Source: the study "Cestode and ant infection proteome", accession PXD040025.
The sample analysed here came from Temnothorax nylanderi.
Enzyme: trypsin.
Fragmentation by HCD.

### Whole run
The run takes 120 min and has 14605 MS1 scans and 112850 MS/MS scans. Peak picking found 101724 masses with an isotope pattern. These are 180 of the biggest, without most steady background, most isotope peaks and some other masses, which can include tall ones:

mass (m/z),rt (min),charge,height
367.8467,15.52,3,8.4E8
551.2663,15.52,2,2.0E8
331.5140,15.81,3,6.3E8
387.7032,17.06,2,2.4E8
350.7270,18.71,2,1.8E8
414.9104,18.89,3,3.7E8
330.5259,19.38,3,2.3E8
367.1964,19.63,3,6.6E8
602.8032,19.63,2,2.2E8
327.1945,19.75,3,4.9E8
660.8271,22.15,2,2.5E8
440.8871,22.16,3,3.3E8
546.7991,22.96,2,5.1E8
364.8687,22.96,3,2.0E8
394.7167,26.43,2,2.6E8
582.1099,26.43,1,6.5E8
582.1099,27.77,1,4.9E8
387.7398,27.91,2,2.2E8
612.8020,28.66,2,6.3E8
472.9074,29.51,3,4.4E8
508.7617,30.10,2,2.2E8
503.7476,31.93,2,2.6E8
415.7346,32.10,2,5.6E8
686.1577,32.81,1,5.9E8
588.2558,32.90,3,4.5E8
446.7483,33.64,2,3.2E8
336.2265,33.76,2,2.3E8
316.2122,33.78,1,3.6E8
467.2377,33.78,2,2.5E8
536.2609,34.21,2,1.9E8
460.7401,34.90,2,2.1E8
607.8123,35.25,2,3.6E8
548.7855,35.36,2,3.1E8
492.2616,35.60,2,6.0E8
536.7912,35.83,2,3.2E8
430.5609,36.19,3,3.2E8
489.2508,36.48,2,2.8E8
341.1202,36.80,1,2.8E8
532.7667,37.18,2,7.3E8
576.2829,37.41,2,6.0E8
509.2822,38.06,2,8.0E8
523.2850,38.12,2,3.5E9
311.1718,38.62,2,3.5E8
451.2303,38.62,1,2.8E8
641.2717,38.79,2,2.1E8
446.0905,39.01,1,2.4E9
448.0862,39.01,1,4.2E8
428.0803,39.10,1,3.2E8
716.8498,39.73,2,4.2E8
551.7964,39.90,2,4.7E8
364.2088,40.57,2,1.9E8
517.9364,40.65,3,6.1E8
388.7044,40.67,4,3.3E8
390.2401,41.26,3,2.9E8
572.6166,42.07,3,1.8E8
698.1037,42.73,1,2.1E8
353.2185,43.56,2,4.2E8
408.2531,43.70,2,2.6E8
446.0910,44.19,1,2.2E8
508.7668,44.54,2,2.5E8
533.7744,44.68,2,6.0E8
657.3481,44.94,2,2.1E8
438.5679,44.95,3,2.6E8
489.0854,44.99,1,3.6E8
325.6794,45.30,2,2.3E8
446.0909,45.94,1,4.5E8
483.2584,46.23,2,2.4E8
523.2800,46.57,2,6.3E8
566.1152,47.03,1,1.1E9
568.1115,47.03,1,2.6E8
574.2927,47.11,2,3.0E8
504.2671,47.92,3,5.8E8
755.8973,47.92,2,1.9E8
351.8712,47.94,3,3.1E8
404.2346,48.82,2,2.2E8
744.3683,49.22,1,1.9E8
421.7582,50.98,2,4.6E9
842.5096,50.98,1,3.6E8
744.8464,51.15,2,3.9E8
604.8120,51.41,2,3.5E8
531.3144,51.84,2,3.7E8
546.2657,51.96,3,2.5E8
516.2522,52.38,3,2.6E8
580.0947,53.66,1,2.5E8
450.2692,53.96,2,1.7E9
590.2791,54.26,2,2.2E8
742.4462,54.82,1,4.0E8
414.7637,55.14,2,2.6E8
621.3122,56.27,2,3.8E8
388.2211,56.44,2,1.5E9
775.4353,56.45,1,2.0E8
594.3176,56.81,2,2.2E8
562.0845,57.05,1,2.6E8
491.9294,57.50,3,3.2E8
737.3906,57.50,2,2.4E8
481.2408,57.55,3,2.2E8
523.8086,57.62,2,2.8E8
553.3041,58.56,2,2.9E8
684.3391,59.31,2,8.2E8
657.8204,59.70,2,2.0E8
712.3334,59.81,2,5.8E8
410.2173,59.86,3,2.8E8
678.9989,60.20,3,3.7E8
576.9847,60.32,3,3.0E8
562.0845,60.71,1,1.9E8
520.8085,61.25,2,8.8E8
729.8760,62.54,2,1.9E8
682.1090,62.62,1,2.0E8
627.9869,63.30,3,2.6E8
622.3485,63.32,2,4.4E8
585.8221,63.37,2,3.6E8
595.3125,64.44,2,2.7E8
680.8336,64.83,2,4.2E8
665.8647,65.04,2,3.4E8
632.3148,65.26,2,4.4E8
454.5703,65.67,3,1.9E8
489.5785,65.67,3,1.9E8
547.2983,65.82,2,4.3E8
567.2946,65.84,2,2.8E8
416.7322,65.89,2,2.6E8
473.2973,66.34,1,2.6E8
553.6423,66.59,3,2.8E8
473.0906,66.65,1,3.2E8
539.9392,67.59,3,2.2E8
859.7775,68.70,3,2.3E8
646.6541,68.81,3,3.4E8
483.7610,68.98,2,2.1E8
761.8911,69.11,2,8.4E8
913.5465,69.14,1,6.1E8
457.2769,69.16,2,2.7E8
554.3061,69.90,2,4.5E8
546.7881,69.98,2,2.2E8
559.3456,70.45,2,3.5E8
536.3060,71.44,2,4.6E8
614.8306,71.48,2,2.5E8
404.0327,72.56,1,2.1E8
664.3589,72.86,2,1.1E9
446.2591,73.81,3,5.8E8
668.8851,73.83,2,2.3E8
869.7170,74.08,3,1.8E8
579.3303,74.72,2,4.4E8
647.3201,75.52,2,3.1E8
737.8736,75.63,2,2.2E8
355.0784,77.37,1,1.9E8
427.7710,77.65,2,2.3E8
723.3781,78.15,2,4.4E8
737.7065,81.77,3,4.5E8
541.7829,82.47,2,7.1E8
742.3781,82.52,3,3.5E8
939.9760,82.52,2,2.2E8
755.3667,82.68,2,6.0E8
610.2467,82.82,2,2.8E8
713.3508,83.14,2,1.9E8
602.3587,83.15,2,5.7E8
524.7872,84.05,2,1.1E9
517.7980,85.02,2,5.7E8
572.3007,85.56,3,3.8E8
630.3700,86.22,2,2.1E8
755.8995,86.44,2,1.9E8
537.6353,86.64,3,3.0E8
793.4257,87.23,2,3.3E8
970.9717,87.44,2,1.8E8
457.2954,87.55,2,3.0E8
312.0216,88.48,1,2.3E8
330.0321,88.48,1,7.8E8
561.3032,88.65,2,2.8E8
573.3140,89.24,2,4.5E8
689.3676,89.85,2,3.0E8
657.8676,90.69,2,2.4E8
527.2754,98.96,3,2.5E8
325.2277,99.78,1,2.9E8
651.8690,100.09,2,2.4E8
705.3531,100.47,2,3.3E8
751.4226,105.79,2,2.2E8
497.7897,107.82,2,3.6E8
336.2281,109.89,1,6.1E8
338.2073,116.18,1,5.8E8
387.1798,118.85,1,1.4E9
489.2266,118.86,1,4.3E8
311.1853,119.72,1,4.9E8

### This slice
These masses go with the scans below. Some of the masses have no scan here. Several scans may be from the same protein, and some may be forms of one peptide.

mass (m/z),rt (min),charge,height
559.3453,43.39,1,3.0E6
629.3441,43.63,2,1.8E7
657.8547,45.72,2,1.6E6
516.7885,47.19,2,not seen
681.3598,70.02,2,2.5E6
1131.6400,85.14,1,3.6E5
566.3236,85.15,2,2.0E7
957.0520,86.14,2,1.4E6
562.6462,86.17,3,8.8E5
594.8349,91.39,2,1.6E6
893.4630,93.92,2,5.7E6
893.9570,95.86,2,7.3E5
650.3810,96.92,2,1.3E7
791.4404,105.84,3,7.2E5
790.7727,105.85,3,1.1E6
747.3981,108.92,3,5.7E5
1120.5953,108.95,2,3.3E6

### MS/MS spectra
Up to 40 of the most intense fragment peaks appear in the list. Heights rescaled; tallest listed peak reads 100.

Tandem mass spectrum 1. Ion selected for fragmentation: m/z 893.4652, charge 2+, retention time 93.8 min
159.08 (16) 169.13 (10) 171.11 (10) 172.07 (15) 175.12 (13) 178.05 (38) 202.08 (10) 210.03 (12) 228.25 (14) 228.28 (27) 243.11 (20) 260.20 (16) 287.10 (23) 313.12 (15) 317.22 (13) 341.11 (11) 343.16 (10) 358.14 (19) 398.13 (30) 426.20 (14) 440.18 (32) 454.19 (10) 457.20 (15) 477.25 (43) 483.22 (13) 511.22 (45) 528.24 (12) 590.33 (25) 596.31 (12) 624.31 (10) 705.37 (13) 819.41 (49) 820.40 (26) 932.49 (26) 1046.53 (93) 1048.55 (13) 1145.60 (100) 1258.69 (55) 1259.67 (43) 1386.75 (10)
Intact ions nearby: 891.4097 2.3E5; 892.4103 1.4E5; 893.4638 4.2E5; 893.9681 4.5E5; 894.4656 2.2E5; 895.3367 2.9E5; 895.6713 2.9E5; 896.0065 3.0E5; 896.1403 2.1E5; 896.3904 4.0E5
Candidate: GIDNGAIVNINDIC[+57.0215]GLK 0.99
Fragment matches: 171.11: b2 | 172.07: int(NG) | 243.11: int(NGA) | 260.20: y2 | 287.10: int(DNG) | 317.22: y3 | 343.16: int(IDN) | 358.14: int(DNGA) | 440.18: b5-NH3 | 457.20: b5 | 477.25: y4 | 511.22: b6-NH3 | 528.24: b6 | 590.33: y5 | 624.31: b7-NH3 | 705.37: y6 | 819.41: y7 | 932.49: y8 | 1046.53: y9 | 1145.60: y10 | 1258.69: y11 | 1386.75: y13

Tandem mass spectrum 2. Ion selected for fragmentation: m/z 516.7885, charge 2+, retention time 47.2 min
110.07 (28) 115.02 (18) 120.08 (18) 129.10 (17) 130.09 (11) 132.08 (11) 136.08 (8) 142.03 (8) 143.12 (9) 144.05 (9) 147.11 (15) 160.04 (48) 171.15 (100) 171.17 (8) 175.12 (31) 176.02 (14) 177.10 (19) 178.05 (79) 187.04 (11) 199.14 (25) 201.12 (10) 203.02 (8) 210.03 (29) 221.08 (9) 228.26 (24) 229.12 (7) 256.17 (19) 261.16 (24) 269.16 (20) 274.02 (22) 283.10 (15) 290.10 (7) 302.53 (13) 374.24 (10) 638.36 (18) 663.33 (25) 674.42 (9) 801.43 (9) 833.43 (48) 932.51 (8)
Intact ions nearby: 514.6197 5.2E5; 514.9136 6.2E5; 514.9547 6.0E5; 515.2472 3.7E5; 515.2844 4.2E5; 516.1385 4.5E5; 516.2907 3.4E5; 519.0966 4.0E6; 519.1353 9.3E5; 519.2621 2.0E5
Candidate: VVGLSSDINK isolated at M+1 0.90
Fragment matches: 129.10: y1-H2O | 130.09: y1-NH3 | 147.11: y1 | 171.15: a2 | 199.14: b2 | 256.17: b3 | 261.16: y2 | 374.24: y3 | 663.33: y6 | 833.43: y8 | 932.51: y9

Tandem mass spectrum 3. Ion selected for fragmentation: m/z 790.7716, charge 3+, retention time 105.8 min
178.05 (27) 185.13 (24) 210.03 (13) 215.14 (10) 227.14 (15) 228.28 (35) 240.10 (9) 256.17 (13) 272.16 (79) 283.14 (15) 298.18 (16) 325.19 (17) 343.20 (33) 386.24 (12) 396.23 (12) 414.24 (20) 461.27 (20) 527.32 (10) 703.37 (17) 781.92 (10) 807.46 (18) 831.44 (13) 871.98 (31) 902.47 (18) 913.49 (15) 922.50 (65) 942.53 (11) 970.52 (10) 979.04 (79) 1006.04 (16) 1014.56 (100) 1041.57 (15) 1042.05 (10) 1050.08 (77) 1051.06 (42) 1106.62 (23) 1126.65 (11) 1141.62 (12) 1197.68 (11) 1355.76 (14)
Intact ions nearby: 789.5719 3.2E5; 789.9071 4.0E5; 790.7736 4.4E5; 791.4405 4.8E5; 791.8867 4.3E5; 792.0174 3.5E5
Candidate: SALAALTESLRLELAQNQSNIK 0.99
Fragment matches: 185.13: int(AL) | 215.14: int(LT) | 256.17: int(ALA) | 272.16: b3 | 325.19: b4-H2O | 343.20: b4 | 396.23: b5-H2O | 414.24: b5 | 461.27: y4 | 527.32: b6 | 703.37: y6 | 807.46: y14 2+ | 831.44: y7 | 871.98: y15 2+ | 902.47: y8 | 913.49: y16-H2O 2+ | 922.50: y16 2+ | 970.52: y17-NH3 2+ | 979.04: y17 2+ | 1006.04: y18-NH3 2+ | 1014.56: y18 2+ | 1041.57: y19-NH3 2+ | 1050.08: y19 2+ | 1106.62: y20 2+ | 1355.76: b13

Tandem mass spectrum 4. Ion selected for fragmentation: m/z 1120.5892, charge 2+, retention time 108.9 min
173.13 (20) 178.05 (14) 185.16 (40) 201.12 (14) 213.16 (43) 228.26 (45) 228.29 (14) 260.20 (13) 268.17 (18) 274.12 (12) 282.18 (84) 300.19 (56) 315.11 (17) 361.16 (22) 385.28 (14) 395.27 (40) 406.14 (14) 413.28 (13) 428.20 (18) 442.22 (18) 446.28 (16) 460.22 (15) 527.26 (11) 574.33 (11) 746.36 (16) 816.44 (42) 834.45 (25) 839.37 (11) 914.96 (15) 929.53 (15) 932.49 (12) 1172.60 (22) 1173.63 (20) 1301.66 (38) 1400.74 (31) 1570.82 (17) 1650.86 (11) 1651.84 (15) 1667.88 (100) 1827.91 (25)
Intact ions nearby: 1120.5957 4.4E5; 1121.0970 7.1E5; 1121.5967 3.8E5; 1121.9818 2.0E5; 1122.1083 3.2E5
Candidate: VISIC[+57.0215]PGLVENEINQQWLK 0.99
Fragment matches: 173.13: int(IS-CO) | 185.16: a2 | 201.12: int(IS) | 213.16: b2 | 260.20: y2 | 268.17: int(PGL) | 274.12: int(IC[+57.0215]) | 282.18: b3-H2O | 300.19: b3 | 315.11: int(C[+57.0215]PG) | 361.16: int(SIC[+57.0215]) | 385.28: a4 | 395.27: b4-H2O | 413.28: b4 | 428.20: int(IC[+57.0215]PG) | 446.28: y3 | 574.33: y4 | 816.44: y6 | 834.45: y14 2+ | 929.53: y7 | 1172.60: y9 | 1301.66: y10 | 1400.74: y11 | 1570.82: y13 | 1650.86: y14-NH3 | 1667.88: y14 | 1827.91: y15

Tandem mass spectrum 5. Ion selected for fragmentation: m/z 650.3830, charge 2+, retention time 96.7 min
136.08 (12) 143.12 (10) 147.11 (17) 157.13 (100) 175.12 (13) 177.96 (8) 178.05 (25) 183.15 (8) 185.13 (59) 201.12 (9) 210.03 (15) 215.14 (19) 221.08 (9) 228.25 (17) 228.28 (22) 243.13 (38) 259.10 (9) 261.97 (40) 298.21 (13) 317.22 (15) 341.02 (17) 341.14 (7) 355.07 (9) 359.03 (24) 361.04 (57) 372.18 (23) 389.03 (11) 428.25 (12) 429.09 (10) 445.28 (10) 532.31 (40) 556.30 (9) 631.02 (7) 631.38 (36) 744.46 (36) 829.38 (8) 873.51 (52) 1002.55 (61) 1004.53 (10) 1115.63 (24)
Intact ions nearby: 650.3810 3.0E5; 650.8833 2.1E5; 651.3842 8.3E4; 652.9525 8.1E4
Candidate: AIIEELVSQGLK 0.99
Fragment matches: 147.11: y1 | 157.13: a2 | 185.13: b2 | 215.14: int(IE-CO) | 243.13: int(IE) | 259.10: int(EE) | 298.21: b3 | 317.22: y3 | 372.18: int(IEE) | 428.25: y4-NH3 | 445.28: y4 | 532.31: y5 | 556.30: b5 | 631.38: y6 | 744.46: y7 | 873.51: y8 | 1002.55: y9 | 1115.63: y10

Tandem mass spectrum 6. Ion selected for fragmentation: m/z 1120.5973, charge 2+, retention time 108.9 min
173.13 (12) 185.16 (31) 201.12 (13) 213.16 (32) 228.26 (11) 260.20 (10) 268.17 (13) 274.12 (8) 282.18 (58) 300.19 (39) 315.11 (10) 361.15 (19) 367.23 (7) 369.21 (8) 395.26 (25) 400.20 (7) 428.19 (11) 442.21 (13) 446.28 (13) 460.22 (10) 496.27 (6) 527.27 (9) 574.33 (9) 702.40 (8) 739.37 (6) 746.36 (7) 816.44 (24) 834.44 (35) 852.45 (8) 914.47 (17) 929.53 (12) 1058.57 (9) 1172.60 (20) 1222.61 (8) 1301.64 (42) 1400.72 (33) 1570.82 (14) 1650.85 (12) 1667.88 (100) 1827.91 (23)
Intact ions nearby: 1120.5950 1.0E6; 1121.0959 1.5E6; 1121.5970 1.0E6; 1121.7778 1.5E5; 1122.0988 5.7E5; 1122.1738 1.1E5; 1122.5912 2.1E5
Same precursor as scan 4 and at about the same time. The peaks in common include scan 4's y7, y9, y10, y11, y13, y14, y14 2+ and y15.
Candidate: VISIC[+57.0215]PGLVENEINQQWLK 0.99
Fragment matches: 173.13: int(IS-CO) | 185.16: a2 | 201.12: int(IS) | 213.16: b2 | 260.20: y2 | 268.17: int(PGL) | 274.12: int(IC[+57.0215]) | 282.18: b3-H2O | 300.19: b3 | 315.11: int(C[+57.0215]PG) | 361.15: int(SIC[+57.0215]) | 367.23: int(PGLV) | 395.26: b4-H2O | 446.28: y3 | 574.33: y4 | 702.40: y5 | 816.44: y6 | 834.44: y14 2+ | 914.47: y15 2+ | 929.53: y7 | 1058.57: y8 | 1172.60: y9 | 1301.64: y10 | 1400.72: y11 | 1570.82: y13 | 1650.85: y14-NH3 | 1667.88: y14 | 1827.91: y15

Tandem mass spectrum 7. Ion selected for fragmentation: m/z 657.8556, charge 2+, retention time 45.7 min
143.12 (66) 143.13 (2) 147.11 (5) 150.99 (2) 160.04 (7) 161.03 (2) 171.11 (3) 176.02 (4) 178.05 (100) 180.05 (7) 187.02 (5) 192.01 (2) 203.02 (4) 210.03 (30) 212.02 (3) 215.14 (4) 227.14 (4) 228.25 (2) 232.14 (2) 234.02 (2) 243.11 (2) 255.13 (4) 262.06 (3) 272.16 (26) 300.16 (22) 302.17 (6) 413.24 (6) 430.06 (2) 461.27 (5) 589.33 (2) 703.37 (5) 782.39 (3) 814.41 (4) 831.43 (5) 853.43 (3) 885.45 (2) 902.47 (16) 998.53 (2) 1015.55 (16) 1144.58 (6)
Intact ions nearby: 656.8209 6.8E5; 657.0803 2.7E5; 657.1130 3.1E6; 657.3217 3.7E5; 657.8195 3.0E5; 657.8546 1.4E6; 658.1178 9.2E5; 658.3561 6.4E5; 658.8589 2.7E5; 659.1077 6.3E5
Relative to scan 3, this peptide measures about 1055.60 Da lighter. The peaks in common include that scan's y4, y6, y7 and y8. Shifted by that mass: that scan's b13 to 300.16 (b2 here).
Candidate: [+57.0215]-LELAQNQSNIK 0.85; or something else 0.15
Fragment matches: 143.12: a1 | 147.11: y1 | 171.11: b1 | 243.11: int(QN) | 272.16: a2 | 300.16: b2 | 413.24: b3 | 461.27: y4 | 589.33: y5 | 703.37: y6 | 814.41: y7-NH3 | 831.43: y7 | 885.45: y8-NH3 | 902.47: y8 | 998.53: y9-NH3 | 1015.55: y9

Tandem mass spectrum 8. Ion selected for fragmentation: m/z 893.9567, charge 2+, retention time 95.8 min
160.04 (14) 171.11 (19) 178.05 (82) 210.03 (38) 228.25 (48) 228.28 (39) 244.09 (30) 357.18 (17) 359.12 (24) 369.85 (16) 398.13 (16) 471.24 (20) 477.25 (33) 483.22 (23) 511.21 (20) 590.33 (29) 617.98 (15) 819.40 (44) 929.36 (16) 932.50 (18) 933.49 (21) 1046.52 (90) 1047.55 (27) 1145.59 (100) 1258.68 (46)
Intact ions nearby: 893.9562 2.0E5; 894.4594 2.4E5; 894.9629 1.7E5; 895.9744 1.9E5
Compared with scan 1, this peptide measures about 0.98 Da heavier. The peaks in common include scan 1's b2, y4, y5, y7, y8, y9, y10 and y11.
Candidate: GIDN[+0.9840]GAIVNINDIC[+57.0215]GLK 0.90
Fragment matches: 171.11: b2 | 244.09: int(N[+0.9840]GA) | 357.18: int(N[+0.9840]GAI) | 359.12: int(DN[+0.9840]GA) | 477.25: y4 | 511.21: b6-H2O | 590.33: y5 | 819.40: y7 | 932.50: y8 | 1046.52: y9 | 1145.59: y10 | 1258.68: y11

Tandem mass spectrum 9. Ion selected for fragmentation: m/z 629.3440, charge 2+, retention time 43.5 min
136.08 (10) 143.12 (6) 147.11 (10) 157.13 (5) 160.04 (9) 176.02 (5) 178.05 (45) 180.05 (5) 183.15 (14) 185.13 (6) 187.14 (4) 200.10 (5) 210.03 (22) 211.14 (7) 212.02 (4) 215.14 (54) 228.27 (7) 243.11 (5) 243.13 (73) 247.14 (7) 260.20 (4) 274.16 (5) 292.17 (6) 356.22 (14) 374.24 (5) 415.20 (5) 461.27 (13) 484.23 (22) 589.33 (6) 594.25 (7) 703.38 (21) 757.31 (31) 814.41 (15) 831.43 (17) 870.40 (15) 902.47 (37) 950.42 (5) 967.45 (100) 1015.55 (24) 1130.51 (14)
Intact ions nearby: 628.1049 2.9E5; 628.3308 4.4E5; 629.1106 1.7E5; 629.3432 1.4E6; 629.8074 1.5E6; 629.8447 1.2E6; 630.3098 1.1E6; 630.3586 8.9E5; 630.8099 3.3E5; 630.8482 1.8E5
Compared with scan 7, this peptide measures about 57.02 Da lighter. The peaks in common include scan 7's y1, y4, y5, y6, y7, y8 and y9. Moved by the same mass: scan 7's b2 to 243.13, b3 to 356.22.
Candidate: LELAQNQSNIK 0.99
Fragment matches: 147.11: y1 | 157.13: int(LA-CO) | 185.13: int(LA) | 200.10: int(AQ) | 215.14: a2 | 243.11: int(QN) | 243.13: b2 | 260.20: y2 | 356.22: b3 | 374.24: y3 | 461.27: y4 | 589.33: y5 | 703.38: y6 | 814.41: y7-NH3 | 831.43: y7 | 902.47: y8 | 1015.55: y9
Probable co-eluting peptide: KYPLYC[+57.0215]QMR, 2+, precursor 629.81. Ions: 292.17: b2 | 594.25: y4 | 757.31: y5 | 870.40: y6 | 967.45: y7 | 1130.51: y8

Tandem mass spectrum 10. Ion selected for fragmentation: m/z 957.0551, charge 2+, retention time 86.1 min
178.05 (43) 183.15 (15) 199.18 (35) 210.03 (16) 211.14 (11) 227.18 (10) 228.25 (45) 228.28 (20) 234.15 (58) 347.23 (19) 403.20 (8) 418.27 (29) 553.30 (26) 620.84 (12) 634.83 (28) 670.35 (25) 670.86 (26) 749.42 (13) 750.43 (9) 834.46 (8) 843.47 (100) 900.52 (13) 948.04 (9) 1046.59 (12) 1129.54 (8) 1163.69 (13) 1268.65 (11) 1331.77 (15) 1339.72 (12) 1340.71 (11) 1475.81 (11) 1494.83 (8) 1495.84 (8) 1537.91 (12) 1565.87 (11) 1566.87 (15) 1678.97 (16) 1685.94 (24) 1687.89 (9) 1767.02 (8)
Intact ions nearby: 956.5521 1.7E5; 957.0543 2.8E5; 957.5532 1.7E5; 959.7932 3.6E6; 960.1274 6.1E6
Candidate: LLPLASDRPISPAYALSK isolated at M+1 0.90
Fragment matches: 183.15: int(LP-CO) | 199.18: a2 | 211.14: int(LP) | 227.18: b2 | 234.15: y2 | 347.23: y3 | 403.20: int(PAYA) | 418.27: y4 | 749.42: y7 | 834.46: y16-H2O 2+ | 843.47: y16 2+ | 948.04: parent-NH3 2+ | 1046.59: y10 | 1163.69: b11 | 1331.77: b13 | 1475.81: y14 | 1494.83: b14 | 1495.84: b14 M+1 | 1565.87: b15 | 1566.87: b15 M+1 | 1678.97: b16 | 1685.94: y16

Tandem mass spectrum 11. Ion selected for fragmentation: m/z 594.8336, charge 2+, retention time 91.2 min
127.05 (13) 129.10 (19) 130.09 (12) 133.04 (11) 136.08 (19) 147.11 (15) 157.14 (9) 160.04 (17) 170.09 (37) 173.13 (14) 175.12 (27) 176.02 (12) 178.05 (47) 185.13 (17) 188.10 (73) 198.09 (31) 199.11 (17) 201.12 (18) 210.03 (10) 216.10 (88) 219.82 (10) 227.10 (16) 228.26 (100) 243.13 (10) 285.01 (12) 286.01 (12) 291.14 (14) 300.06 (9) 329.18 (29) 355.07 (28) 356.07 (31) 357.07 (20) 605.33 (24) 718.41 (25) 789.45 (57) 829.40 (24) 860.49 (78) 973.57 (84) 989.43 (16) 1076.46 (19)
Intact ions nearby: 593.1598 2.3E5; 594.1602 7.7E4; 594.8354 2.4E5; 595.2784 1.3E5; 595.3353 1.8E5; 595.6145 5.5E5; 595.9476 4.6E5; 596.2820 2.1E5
Candidate: [+57.0215]-SALAALTESLR 0.65; or something else 0.35
Fragment matches: 157.14: int(AL-CO) | 173.13: int(SL-CO) | 175.12: y1 | 185.13: int(AL) | 188.10: a2 | 198.09: b2-H2O | 201.12: int(SL) | 216.10: b2 | 329.18: b3 | 605.33: y5 | 718.41: y6 | 789.45: y7 | 860.49: y8 | 973.57: y9

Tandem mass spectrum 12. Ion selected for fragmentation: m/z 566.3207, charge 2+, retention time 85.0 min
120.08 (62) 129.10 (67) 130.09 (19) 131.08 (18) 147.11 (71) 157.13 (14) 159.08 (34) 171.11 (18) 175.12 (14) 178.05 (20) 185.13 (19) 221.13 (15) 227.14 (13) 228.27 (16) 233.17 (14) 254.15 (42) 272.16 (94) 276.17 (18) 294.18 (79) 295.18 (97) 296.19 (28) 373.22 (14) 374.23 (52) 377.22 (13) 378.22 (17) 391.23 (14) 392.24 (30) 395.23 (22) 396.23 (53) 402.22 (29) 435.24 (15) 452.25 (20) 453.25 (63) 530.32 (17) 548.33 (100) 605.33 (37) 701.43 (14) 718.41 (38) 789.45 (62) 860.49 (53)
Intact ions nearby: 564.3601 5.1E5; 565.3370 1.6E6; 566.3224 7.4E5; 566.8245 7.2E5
Candidate: SALAALTESLR 0.99
Fragment matches: 131.08: a2 | 159.08: b2 | 175.12: y1 | 254.15: b3-H2O | 272.16: b3 | 395.23: y7 2+ | 605.33: y5 | 718.41: y6 | 789.45: y7 | 860.49: y8

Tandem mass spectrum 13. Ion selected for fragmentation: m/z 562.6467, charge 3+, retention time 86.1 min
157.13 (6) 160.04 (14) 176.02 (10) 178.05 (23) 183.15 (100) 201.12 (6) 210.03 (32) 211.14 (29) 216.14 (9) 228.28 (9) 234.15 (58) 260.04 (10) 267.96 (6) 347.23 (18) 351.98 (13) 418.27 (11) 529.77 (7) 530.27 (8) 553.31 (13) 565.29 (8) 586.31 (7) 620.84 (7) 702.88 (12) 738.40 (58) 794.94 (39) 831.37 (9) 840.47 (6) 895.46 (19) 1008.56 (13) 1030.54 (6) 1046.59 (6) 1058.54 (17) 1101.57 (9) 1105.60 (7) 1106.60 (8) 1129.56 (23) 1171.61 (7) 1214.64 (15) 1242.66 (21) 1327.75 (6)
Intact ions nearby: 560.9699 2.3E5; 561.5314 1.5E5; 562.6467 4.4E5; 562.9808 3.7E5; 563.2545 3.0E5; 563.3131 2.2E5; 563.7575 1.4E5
Candidate: PLASDRPISPAYALSK 0.99
Fragment matches: 183.15: a2 | 201.12: y4-NH3 2+ | 211.14: b2 | 216.14: y2-H2O | 234.15: y2 | 347.23: y3 | 418.27: y4 | 553.31: b11 2+ | 702.88: y13 2+ | 738.40: y14 2+ | 794.94: y15 2+ | 1046.59: y10 | 1105.60: b11 | 1106.60: b11 M+1

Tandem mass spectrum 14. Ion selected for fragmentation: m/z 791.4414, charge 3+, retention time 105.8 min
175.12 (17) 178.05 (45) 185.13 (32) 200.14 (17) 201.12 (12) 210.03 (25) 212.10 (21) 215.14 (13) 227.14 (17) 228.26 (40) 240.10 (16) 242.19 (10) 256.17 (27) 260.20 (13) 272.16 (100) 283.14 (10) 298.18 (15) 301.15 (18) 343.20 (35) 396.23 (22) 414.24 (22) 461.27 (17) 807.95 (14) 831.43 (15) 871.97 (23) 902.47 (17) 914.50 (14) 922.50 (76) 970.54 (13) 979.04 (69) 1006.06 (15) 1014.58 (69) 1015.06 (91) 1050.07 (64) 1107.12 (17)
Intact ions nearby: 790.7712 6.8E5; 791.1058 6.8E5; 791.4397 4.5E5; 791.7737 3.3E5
Candidate: SALAALTESLRLELAQNQSNIK isolated at M+2 0.90
Fragment matches: 185.13: int(AL) | 201.12: int(SL) | 215.14: int(LT) | 242.19: y2-H2O | 256.17: int(ALA) | 260.20: y2 | 272.16: b3 | 343.20: b4 | 396.23: b5-H2O | 414.24: b5 | 461.27: y4 | 831.43: y7 | 871.97: y15 2+ | 902.47: y8 | 922.50: y16 2+ | 979.04: y17 2+ | 1050.07: y19 2+

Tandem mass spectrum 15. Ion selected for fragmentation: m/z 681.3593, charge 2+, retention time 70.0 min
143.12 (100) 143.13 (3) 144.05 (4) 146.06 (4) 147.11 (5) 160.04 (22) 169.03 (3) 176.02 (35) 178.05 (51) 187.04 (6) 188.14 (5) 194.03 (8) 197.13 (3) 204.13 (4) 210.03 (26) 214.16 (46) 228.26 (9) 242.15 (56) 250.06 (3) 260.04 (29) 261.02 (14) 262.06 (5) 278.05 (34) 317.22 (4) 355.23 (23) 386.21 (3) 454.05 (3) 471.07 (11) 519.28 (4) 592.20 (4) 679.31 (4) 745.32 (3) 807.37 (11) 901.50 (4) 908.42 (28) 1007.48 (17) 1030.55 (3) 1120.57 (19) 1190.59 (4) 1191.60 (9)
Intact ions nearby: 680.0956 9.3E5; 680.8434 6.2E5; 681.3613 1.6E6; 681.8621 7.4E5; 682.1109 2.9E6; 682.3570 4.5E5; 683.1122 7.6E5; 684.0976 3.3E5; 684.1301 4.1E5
Candidate: [+57.0215]-IALVTGAC[+57.0215]SDLGK 0.85; or something else 0.15
Fragment matches: 143.12: a1 | 147.11: y1 | 204.13: y2 | 214.16: a2 | 242.15: b2 | 317.22: y3 | 355.23: b3 | 519.28: y5 | 679.31: y6 | 807.37: y8 | 908.42: y9 | 1007.48: y10 | 1120.57: y11 | 1191.60: y12

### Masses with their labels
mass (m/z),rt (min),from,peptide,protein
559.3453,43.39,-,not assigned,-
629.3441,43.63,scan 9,LELAQNQSNIK,Farnesol dehydrogenase-like (A0A6J1R7Y3)
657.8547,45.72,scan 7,[+57.0215]-LELAQNQSNIK,Farnesol dehydrogenase-like (A0A6J1R7Y3)
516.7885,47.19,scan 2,VVGLSSDINK isolated at M+1,Farnesol dehydrogenase-like (A0A6J1R7Y3)
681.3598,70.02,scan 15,[+57.0215]-IALVTGAC[+57.0215]SDLGK,Farnesol dehydrogenase-like (A0A6J1R7Y3)
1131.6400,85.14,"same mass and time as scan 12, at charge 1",SALAALTESLR,Farnesol dehydrogenase-like (A0A6J1R7Y3)
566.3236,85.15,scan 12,SALAALTESLR,Farnesol dehydrogenase-like (A0A6J1R7Y3)
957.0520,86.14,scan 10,LLPLASDRPISPAYALSK isolated at M+1,Farnesol dehydrogenase-like (A0A6J1R7Y3)
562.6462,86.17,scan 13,PLASDRPISPAYALSK,Farnesol dehydrogenase-like (A0A6J1R7Y3)
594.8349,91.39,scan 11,[+57.0215]-SALAALTESLR (uncertain),"Farnesol dehydrogenase-like (A0A6J1R7Y3), if the peptide is right"
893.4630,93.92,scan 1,GIDNGAIVNINDIC[+57.0215]GLK,Farnesol dehydrogenase-like (A0A6J1R7Y3)
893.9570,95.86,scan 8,GIDN[+0.9840]GAIVNINDIC[+57.0215]GLK,Farnesol dehydrogenase-like (A0A6J1R7Y3)
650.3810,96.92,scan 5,AIIEELVSQGLK,Farnesol dehydrogenase-like (A0A6J1R7Y3)
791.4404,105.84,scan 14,SALAALTESLRLELAQNQSNIK isolated at M+2,Farnesol dehydrogenase-like (A0A6J1R7Y3)
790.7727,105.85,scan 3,SALAALTESLRLELAQNQSNIK,Farnesol dehydrogenase-like (A0A6J1R7Y3)
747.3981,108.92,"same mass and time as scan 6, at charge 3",VISIC[+57.0215]PGLVENEINQQWLK,Farnesol dehydrogenase-like (A0A6J1R7Y3)
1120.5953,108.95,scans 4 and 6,VISIC[+57.0215]PGLVENEINQQWLK,Farnesol dehydrogenase-like (A0A6J1R7Y3)

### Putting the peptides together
- Scans 1, 2, 3, 4, 5, 6, 7, 8, 9, 10, 12, 13, 14 and 15: 10 peptides of Farnesol dehydrogenase-like (LOC112465571, A0A6J1R7Y3, Temnothorax curvispinosus). These scans cover residues 8-42 and 133-208 of its 248 residues. Scan 11 may belong here too.